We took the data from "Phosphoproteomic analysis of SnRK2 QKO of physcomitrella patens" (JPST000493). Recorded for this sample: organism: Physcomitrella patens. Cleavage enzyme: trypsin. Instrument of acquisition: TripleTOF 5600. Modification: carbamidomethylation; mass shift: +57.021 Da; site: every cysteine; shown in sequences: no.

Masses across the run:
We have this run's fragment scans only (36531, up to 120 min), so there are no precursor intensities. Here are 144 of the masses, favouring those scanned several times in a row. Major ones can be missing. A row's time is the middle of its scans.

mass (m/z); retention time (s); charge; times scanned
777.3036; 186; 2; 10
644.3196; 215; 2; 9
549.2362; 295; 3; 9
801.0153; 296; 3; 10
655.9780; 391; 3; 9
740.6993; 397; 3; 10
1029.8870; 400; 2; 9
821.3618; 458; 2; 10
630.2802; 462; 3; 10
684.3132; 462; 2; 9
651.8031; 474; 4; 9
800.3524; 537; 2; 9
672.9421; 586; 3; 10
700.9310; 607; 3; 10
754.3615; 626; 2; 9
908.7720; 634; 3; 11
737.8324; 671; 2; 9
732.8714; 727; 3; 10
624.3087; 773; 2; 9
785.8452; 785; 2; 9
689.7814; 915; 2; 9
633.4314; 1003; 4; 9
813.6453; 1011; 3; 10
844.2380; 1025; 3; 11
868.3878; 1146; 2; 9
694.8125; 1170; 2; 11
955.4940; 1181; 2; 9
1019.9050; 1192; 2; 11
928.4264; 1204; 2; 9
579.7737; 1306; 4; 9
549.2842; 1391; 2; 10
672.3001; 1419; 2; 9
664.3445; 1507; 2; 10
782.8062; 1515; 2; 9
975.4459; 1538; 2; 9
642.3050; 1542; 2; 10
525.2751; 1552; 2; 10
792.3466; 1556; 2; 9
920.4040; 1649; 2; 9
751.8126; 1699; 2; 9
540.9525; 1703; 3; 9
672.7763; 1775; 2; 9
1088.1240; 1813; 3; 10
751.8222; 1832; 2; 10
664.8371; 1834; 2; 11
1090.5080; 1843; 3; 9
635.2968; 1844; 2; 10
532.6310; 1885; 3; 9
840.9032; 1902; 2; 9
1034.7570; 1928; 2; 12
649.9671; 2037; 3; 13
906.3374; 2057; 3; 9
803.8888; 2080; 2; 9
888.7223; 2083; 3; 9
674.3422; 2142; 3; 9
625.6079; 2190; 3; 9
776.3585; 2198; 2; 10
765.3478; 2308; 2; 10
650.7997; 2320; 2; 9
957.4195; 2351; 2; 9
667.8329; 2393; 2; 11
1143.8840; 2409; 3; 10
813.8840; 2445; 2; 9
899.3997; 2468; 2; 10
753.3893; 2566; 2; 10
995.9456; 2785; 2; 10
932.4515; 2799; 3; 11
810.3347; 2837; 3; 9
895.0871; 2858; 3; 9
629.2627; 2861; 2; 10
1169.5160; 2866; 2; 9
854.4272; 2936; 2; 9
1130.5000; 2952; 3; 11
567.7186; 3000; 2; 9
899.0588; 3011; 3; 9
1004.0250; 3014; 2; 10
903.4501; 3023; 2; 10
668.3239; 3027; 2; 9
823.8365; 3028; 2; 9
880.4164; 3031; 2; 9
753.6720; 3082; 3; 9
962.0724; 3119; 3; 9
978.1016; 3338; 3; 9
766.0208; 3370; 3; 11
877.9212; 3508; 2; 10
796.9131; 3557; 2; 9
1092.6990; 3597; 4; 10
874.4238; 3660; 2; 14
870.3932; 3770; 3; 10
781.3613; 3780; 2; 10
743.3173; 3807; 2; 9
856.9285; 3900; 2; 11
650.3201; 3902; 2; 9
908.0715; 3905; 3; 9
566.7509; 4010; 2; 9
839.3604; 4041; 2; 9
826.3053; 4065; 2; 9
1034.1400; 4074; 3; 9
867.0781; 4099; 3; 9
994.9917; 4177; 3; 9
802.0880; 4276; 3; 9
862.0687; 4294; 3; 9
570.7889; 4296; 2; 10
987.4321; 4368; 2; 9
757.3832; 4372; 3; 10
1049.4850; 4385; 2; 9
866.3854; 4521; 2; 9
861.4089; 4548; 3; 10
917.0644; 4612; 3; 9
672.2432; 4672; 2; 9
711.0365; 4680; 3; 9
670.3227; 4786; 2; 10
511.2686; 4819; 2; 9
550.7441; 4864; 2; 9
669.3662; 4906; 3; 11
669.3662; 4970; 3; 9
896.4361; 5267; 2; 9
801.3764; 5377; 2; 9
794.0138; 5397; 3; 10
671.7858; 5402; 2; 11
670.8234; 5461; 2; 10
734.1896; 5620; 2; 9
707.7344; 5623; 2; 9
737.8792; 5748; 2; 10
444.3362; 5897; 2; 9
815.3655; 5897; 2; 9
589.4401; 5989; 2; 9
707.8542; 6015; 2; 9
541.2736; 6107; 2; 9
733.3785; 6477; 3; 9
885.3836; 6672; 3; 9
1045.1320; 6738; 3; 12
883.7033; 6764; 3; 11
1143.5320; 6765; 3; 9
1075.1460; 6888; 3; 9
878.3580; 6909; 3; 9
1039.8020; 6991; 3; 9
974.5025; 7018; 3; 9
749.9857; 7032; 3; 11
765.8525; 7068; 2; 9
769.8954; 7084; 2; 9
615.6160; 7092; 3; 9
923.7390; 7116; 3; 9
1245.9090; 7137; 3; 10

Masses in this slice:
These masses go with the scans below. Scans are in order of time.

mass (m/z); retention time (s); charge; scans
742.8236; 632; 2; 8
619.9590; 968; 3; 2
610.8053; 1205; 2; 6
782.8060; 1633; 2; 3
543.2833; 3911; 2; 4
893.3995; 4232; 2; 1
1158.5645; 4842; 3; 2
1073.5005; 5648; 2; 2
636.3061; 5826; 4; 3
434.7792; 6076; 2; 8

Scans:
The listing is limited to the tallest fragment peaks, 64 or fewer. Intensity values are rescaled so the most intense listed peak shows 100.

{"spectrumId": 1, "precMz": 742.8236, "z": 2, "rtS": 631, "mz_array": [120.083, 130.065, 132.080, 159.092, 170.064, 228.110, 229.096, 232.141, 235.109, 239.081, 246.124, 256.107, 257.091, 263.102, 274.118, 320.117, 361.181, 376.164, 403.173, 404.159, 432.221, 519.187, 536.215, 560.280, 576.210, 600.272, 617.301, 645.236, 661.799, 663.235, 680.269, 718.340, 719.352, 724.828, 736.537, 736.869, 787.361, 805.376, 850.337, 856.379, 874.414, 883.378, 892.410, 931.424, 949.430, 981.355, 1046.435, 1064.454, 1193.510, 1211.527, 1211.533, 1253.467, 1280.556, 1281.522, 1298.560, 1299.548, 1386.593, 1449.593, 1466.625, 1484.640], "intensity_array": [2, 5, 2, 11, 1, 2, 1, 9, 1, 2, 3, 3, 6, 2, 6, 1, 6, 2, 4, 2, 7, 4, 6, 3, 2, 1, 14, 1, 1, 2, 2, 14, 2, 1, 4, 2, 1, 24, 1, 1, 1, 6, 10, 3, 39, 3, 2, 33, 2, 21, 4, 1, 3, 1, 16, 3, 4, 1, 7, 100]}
Fragment ions: y2+ +GR at 232.141 | y3+ +E at 361.181 | y4+ +A at 432.221 | y5+ +Q at 560.280 | y6+ +G at 617.301 | y7+ +T at 718.340 | y8+ +S at 805.376 | y9+ +S at 892.410 | y10+ +G at 949.430 | y11+ +D at 1064.454 | y12+ +F at 1211.527 | y13+ +S at 1298.560 | b2+ +WS at 274.118 | b4+ +FD at 536.215 | b6+ +GS at 680.269 | y6-NH3+ at 600.272 | y8-H2O+ at 787.361 | y9-H2O+ at 874.414 | y10-H2O+ at 931.424 | y11-H2O+ at 1046.435 | y12-H2O+ at 1193.510 | y13-H2O+ at 1280.556 | y13-NH3+ at 1281.522 | b2-H2O+ at 256.107 | b3-H2O+ at 403.173 | b8-H2O+ at 850.337 | a2+ at 246.124 | precursor+ at 1484.640 | internal SF at 235.109 | internal FD at 263.102 | imm. F at 120.083 | imm. W at 159.092
Putative peptide: WSFDGSSTGQAEGR
Match probability: 99%

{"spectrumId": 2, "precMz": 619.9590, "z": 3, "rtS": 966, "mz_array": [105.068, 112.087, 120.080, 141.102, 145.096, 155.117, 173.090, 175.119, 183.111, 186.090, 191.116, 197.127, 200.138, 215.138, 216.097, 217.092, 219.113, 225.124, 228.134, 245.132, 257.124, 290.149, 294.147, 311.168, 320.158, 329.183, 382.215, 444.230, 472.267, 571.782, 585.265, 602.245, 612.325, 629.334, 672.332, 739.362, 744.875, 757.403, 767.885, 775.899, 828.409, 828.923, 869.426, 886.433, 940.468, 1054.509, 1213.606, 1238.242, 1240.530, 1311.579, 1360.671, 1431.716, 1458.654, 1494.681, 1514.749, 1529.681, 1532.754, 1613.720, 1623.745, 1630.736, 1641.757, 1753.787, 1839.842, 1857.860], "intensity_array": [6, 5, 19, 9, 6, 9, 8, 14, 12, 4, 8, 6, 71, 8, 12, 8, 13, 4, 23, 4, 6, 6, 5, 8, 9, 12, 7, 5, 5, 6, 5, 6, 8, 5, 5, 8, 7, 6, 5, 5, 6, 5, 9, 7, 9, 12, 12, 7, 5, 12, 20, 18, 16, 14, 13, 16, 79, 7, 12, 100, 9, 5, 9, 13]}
Fragment ions: y1+ +R at 175.119 | y10++ at 585.265 | y11+ +A at 1240.530 | y12+ +A at 1311.579 | y13+ +F at 1458.654 | y14+ +A at 1529.681 | y15+ +T at 1630.736 | b2+ +NI at 228.134 | b3+ +T at 329.183 | y4-NH3+ at 472.267 | y7-H3PO4+ at 757.403 | y8-H3PO4+ at 886.433 | y11-H3PO4++ at 571.782 | y12-H3PO4+ at 1213.606 | y13-H3PO4+ at 1360.671 | y14-H3PO4+ at 1431.716 | y15-H3PO4+ at 1532.754 | y15-NH3+ at 1613.720 | b3-H2O+ at 311.168 | b4-H2O+ at 382.215 | b7-NH3+ at 672.332 | a2+ at 200.138 | precursor+ at 1857.860 | internal AF-CO at 191.116 | internal IT-H2O at 197.127 | internal IT at 215.138 | internal AF at 219.113 | internal AAN at 257.124 | internal AFA at 290.149 | imm. R-NH3 at 112.087 | imm. F at 120.080
Putative peptide: NITAFAANAEQS[Phospho]ATGRR
Match probability: 80%
Runners-up: NITAFAANAEQSAT[Phospho]GRR, 20%

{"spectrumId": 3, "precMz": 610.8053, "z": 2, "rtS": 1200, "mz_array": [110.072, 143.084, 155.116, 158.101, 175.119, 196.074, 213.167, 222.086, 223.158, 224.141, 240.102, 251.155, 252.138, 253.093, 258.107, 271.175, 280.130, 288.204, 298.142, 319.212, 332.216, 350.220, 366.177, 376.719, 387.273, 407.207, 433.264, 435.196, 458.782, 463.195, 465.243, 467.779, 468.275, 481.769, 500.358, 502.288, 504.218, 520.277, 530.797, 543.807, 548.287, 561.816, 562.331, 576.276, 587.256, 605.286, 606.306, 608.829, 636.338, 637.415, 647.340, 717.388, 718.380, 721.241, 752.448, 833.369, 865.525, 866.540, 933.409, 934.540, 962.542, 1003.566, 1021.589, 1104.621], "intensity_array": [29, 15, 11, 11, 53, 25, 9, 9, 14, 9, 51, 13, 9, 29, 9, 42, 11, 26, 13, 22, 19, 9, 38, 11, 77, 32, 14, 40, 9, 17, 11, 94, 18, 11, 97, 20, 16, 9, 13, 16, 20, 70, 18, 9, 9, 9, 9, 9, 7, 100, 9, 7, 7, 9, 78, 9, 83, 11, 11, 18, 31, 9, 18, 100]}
Fragment ions: y1+ +R at 175.119 | y2+ +L at 288.204 | y3+ +V at 387.273 | y4+ +I at 500.358 | y5+ +H at 637.415 | y5++ at 319.212 | y6+ +D at 752.448 | y6++ at 376.719 | y7+ +L at 865.525 | y7++ at 433.264 | b8+ at 933.409 | y2-NH3+ at 271.175 | y8-H3PO4+ at 934.540 | y8-H3PO4++ at 467.779 | y9-H3PO4+ at 1021.589 | b3-H3PO4+ at 258.107 | precursor-H3PO4++ at 561.816 | internal DH at 253.093 | internal HIV at 350.220 | internal LDH at 366.177 | imm. H at 110.072
Putative peptide: TSS[Phospho]LDHIVLR
Match probability: 95%

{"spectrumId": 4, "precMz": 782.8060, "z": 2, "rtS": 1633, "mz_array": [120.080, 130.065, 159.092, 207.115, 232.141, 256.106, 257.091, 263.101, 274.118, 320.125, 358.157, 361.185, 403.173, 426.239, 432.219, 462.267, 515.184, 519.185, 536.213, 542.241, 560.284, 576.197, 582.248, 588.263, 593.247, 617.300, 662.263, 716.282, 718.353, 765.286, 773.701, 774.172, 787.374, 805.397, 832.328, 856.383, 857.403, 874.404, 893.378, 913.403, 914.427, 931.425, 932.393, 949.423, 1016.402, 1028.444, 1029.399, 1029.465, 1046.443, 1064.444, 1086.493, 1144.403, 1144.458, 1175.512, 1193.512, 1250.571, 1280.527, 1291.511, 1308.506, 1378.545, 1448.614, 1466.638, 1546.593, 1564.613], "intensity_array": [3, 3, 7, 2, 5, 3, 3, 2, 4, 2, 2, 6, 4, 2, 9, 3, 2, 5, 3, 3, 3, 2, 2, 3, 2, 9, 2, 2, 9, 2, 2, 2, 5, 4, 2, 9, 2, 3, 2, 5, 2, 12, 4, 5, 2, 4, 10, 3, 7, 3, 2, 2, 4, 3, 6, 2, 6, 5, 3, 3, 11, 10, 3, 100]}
Against scan 1, this peptide measures about 79.96 Da heavier. The peaks in common include that scan's b2+, b4+, y2+, y3+, y4+, y5+, y6+ and y7+. Shifted by that mass: scan 1's y10+ to 1029.399, y12+ to 1291.511, y13+ to 1378.545.
Fragment ions: y2+ +GR at 232.141 | y3+ +E at 361.185 | y4+ +A at 432.219 | y5+ +Q at 560.284 | y6+ +G at 617.300 | y7+ +T at 718.353 | y10+ +GSS[Phospho] at 1029.399 | y12+ +FD at 1291.511 | y13+ +S at 1378.545 | b2+ +WS at 274.118 | b4+ +FD at 536.213 | y8-H3PO4+ at 787.374 | y9-H3PO4+ at 874.404 | y10-H3PO4+ at 931.425 | y11-H3PO4+ at 1046.443 | y12-H3PO4+ at 1193.512 | y13-H3PO4+ at 1280.527 | b2-H2O+ at 256.106 | b3-H2O+ at 403.173 | b6-H2O+ at 662.263 | precursor+ at 1564.613 | internal FDG at 320.125 | imm. F at 120.080 | imm. W at 159.092
Putative peptide: WSFDGSS[Phospho]TGQAEGR
Match probability: 70%
Runners-up: WSFDGS[Phospho]STGQAEGR, 25%

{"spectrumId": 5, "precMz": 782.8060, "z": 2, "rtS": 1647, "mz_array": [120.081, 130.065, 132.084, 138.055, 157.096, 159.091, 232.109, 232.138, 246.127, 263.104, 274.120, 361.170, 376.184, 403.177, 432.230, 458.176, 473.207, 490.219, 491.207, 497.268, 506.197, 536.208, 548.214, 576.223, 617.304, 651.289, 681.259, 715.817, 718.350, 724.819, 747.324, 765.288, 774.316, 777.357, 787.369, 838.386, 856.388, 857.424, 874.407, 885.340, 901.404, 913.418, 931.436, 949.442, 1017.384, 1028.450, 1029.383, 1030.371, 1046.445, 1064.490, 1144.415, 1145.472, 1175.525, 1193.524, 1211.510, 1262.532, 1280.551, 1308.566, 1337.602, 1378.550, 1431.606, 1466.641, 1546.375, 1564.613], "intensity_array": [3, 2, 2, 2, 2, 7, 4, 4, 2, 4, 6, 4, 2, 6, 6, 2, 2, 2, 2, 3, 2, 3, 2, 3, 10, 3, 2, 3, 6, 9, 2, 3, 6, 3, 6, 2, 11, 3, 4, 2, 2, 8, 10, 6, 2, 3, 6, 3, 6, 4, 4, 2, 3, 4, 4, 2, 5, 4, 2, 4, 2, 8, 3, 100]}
Against scan 1, this peptide measures about 79.96 Da heavier. Shared peaks include that scan's b2+, b4+, y2+, y6+ and y7+. Shifted by that mass: scan 1's y8+ to 885.340, y10+ to 1029.383, y11+ to 1144.415, y13+ to 1378.550.
Fragment ions: y2+ +GR at 232.138 | y6+ at 617.304 | y7+ +T at 718.350 | y8+ +S[Phospho] at 885.340 | y10+ +GS at 1029.383 | y11+ +D at 1144.415 | y13+ +SF at 1378.550 | b2+ +WS at 274.120 | b4+ +FD at 536.208 | y8-H3PO4+ at 787.369 | y9-H3PO4+ at 874.407 | y10-H3PO4+ at 931.436 | y10-H2O++ at 506.197 | y11-H3PO4+ at 1046.445 | y12-H3PO4+ at 1193.524 | y13-H3PO4+ at 1280.551 | y13-NH3++ at 681.259 | b3-H2O+ at 403.177 | a2+ at 246.127 | imm. F at 120.081 | imm. W at 159.091
Putative peptide: WSFDGSS[Phospho]TGQAEGR
Match probability: 95%

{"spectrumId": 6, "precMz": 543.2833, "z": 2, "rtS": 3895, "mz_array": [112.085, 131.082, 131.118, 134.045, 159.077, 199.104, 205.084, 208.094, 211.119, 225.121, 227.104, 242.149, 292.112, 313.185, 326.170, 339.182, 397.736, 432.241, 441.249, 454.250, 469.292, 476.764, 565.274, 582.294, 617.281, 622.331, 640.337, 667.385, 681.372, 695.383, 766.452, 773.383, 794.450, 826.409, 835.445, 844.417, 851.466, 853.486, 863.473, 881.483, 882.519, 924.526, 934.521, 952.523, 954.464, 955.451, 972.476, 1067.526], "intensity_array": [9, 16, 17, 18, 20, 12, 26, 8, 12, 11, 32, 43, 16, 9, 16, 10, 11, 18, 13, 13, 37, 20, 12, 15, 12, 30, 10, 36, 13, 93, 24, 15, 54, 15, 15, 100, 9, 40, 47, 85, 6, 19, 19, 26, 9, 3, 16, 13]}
Fragment ions: y1+ +D at 134.045 | y2+ +A at 205.084 | y3+ +S at 292.112 | y6+ +PEV at 617.281 | y7+ +R at 773.383 | y8+ +A at 844.417 | y9+ +Q at 972.476 | b2+ +LQ at 242.149 | b3+ +A at 313.185 | b4+ +R at 469.292 | b6+ +PE at 695.383 | b7+ +V at 794.450 | b7++ at 397.736 | b8+ +S at 881.483 | b8++ at 441.249 | b9+ +A at 952.523 | b9++ at 476.764 | y8-H2O+ at 826.409 | y9-H2O+ at 954.464 | y9-NH3+ at 955.451 | b2-NH3+ at 225.121 | b8-H2O+ at 863.473 | b8-H2O++ at 432.241 | b9-H2O+ at 934.521 | a6+ at 667.385 | a8+ at 853.486 | a9+ at 924.526 | internal SA-CO at 131.082 | internal SA at 159.077 | internal PE at 227.104 | internal PEV at 326.170
Putative peptide: LQARPEVSAD
Match probability: 99%

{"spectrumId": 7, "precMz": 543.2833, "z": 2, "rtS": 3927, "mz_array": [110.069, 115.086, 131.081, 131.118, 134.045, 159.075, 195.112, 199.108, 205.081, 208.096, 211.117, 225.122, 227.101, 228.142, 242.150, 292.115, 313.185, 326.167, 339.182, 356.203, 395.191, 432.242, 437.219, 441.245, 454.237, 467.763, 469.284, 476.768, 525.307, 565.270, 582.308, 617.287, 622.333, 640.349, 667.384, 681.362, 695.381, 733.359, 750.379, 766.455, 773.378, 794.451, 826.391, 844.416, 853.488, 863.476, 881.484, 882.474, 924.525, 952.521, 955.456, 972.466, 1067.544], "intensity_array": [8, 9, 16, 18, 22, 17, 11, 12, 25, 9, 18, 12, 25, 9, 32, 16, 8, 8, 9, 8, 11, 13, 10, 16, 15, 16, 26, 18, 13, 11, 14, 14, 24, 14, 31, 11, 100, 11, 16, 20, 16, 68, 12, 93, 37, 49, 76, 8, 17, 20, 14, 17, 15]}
The same precursor as scan 6. The peaks in common include scan 6's b9++, y1+, y2+, y3+, y6+, y7+, y8+ and y9+.
Fragment ions: y1+ +D at 134.045 | y2+ +A at 205.081 | y3+ +S at 292.115 | y6+ +PEV at 617.287 | y7+ +R at 773.378 | y8+ +A at 844.416 | y9+ +Q at 972.466 | b2+ +LQ at 242.150 | b3+ +A at 313.185 | b4+ +R at 469.284 | b6+ +PE at 695.381 | b7+ +V at 794.451 | b8+ +S at 881.484 | b8++ at 441.245 | b9+ +A at 952.521 | b9++ at 476.768 | y8-H2O+ at 826.391 | y9-NH3+ at 955.456 | b2-NH3+ at 225.122 | b8-H2O+ at 863.476 | b8-H2O++ at 432.242 | b9-H2O++ at 467.763 | a6+ at 667.384 | a7+ at 766.455 | a8+ at 853.488 | a9+ at 924.525 | internal SA-CO at 131.081 | internal SA at 159.075 | internal PE-CO at 199.108 | internal PE at 227.101 | internal QAR at 356.203 | internal ARPE at 454.237
Putative peptide: LQARPEVSAD
Match probability: 99%

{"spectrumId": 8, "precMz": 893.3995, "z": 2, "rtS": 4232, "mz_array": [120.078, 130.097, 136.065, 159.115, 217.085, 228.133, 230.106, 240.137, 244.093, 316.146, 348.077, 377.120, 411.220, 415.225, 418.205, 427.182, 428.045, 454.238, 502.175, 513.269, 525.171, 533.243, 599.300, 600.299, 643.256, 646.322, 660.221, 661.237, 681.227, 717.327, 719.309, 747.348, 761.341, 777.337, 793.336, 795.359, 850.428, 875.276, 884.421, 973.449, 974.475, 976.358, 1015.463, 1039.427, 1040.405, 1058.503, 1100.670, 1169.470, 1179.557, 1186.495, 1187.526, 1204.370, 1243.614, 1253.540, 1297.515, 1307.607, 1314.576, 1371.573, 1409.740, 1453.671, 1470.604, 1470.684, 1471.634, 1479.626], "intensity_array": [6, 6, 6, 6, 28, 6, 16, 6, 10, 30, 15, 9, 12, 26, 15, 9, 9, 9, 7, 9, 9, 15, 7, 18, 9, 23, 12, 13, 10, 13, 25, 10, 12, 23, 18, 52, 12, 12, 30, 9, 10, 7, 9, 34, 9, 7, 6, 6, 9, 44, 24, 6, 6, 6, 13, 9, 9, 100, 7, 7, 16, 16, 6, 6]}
Fragment ions: y5+ at 646.322 | y6+ +D at 761.341 | y8+ +YD at 1039.427 | y9+ +F at 1186.495 | y10+ +Q at 1314.576 | y11+ +G at 1371.573 | b2+ +SE at 217.085 | b3+ +V at 316.146 | b4+ +V at 415.225 | b6+ +GQ at 600.299 | y9-NH3+ at 1169.470 | y10-NH3+ at 1297.515 | b5-H2O+ at 454.238 | imm. F at 120.078
Putative peptide: SEVVGQFYDDLRNED
Match probability: 99%

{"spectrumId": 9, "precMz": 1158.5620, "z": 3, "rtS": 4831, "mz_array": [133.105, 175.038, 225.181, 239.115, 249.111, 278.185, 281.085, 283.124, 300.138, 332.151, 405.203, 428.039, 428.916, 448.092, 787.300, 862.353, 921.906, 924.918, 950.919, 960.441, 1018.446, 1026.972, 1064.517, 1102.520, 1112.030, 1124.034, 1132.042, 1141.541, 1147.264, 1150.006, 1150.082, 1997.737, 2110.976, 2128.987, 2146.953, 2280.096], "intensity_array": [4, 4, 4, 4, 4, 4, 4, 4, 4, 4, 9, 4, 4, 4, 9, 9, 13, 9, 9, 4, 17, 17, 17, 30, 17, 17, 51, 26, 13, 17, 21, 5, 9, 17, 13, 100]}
Fragment ions: none
Putative peptide: unidentified

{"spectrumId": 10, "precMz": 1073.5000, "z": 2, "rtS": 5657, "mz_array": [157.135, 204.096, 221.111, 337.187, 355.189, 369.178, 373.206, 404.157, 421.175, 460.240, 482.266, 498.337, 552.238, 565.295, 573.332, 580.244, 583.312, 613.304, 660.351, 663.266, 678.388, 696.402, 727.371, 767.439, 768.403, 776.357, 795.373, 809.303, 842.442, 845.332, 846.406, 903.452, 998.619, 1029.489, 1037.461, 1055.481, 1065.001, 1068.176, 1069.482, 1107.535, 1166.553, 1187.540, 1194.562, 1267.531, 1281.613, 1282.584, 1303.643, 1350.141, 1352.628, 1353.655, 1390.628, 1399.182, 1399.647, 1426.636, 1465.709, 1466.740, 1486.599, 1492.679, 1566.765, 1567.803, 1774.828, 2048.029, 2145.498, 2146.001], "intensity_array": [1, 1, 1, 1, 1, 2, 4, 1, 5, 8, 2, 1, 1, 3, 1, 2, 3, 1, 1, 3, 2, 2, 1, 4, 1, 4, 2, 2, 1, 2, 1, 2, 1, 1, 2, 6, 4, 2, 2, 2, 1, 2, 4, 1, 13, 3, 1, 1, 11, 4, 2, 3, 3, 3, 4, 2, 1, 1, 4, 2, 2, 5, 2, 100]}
Fragment ions: y3+ +PEK at 373.206 | y4+ +S at 460.240 | y5+ +I at 573.332 | y6+ +S at 660.351 | y8+ +GE at 846.406 | y10+ +NF at 1107.535 | y11+ +S at 1194.562 | y12+ +S at 1281.613 | y13+ +A at 1352.628 | y14+ +L at 1465.709 | y15+ +T at 1566.765 | b5+ at 580.244 | b4-H3PO4+ at 369.178 | b5-H3PO4+ at 482.266 | b6-H3PO4+ at 583.312 | b6-H2O+ at 663.266 | b7-H3PO4+ at 696.402 | b7-H2O+ at 776.357 | b8-H3PO4+ at 767.439 | b12-H2O+ at 1282.584 | a5+ at 552.238 | precursor-NH3++ at 1065.001 | precursor+ at 2146.001
Putative peptide: VES[Phospho]ALTLASSNFGESISPEK
Match probability: 99%

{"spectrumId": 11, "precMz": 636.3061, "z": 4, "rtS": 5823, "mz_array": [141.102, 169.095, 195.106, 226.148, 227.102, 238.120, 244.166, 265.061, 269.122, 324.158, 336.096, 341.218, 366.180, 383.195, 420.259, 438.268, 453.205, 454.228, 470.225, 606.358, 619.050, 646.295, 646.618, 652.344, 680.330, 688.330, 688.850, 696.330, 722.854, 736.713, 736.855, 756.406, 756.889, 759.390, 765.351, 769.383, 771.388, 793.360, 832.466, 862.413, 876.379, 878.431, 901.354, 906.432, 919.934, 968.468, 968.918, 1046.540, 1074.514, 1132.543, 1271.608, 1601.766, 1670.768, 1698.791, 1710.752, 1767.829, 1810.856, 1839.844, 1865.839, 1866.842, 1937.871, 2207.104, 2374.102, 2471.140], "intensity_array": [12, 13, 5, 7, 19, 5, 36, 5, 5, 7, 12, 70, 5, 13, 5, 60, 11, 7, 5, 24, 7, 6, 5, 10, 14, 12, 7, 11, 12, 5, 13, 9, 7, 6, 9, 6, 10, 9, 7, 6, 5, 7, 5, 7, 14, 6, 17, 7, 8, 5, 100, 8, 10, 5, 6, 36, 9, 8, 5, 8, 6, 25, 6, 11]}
Fragment ions: y2+ +PK at 244.166 | y3+ +P at 341.218 | y4+ +P at 438.268 | y6+ +PA at 606.358 | y8+ +PE at 832.466 | y14++ at 756.406 | y20+ at 2207.104 | y21+ +S[Phospho] at 2374.102 | y22+ +P at 2471.140 | b2+ +AP at 169.095 | b3+ +S[Phospho] at 336.096 | b15+ at 1710.752 | b17++ +PE at 968.918 | b17+++ at 646.295 | y4-H2O+ at 420.259 | y19-H2O++ at 1046.540 | b3-H3PO4+ at 238.120 | b17-H3PO4++ at 919.934 | b18-H3PO4++ at 968.468 | a2+ at 141.102 | precursor++ at 1271.608 | internal PE at 227.102 | internal PEP at 324.158 | internal PEPERA at 680.330 | internal PERSPE at 696.330
Putative peptide: APS[Phospho]PERSPEPERAPEPEPAPPPK
Match probability: 85%

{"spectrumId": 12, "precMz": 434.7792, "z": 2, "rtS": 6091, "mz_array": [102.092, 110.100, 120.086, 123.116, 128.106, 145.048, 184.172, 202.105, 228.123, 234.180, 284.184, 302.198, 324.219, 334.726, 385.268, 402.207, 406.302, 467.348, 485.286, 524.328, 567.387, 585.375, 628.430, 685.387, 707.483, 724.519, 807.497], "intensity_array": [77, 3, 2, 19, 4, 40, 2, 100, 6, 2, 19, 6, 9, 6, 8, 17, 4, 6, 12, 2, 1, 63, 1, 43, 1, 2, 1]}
Fragment ions: none
Putative peptide: not identified

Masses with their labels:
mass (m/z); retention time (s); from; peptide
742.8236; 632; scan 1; WSFDGSSTGQAEGR
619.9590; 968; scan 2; NITAFAANAEQS[Phospho]ATGRR (site uncertain)
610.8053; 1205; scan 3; TSS[Phospho]LDHIVLR
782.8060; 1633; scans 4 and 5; WSFDGSS[Phospho]TGQAEGR
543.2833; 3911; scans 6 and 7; LQARPEVSAD
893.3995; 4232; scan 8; SEVVGQFYDDLRNED
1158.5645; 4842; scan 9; unknown
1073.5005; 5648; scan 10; VES[Phospho]ALTLASSNFGESISPEK
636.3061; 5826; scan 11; APS[Phospho]PERSPEPERAPEPEPAPPPK
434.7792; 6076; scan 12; unknown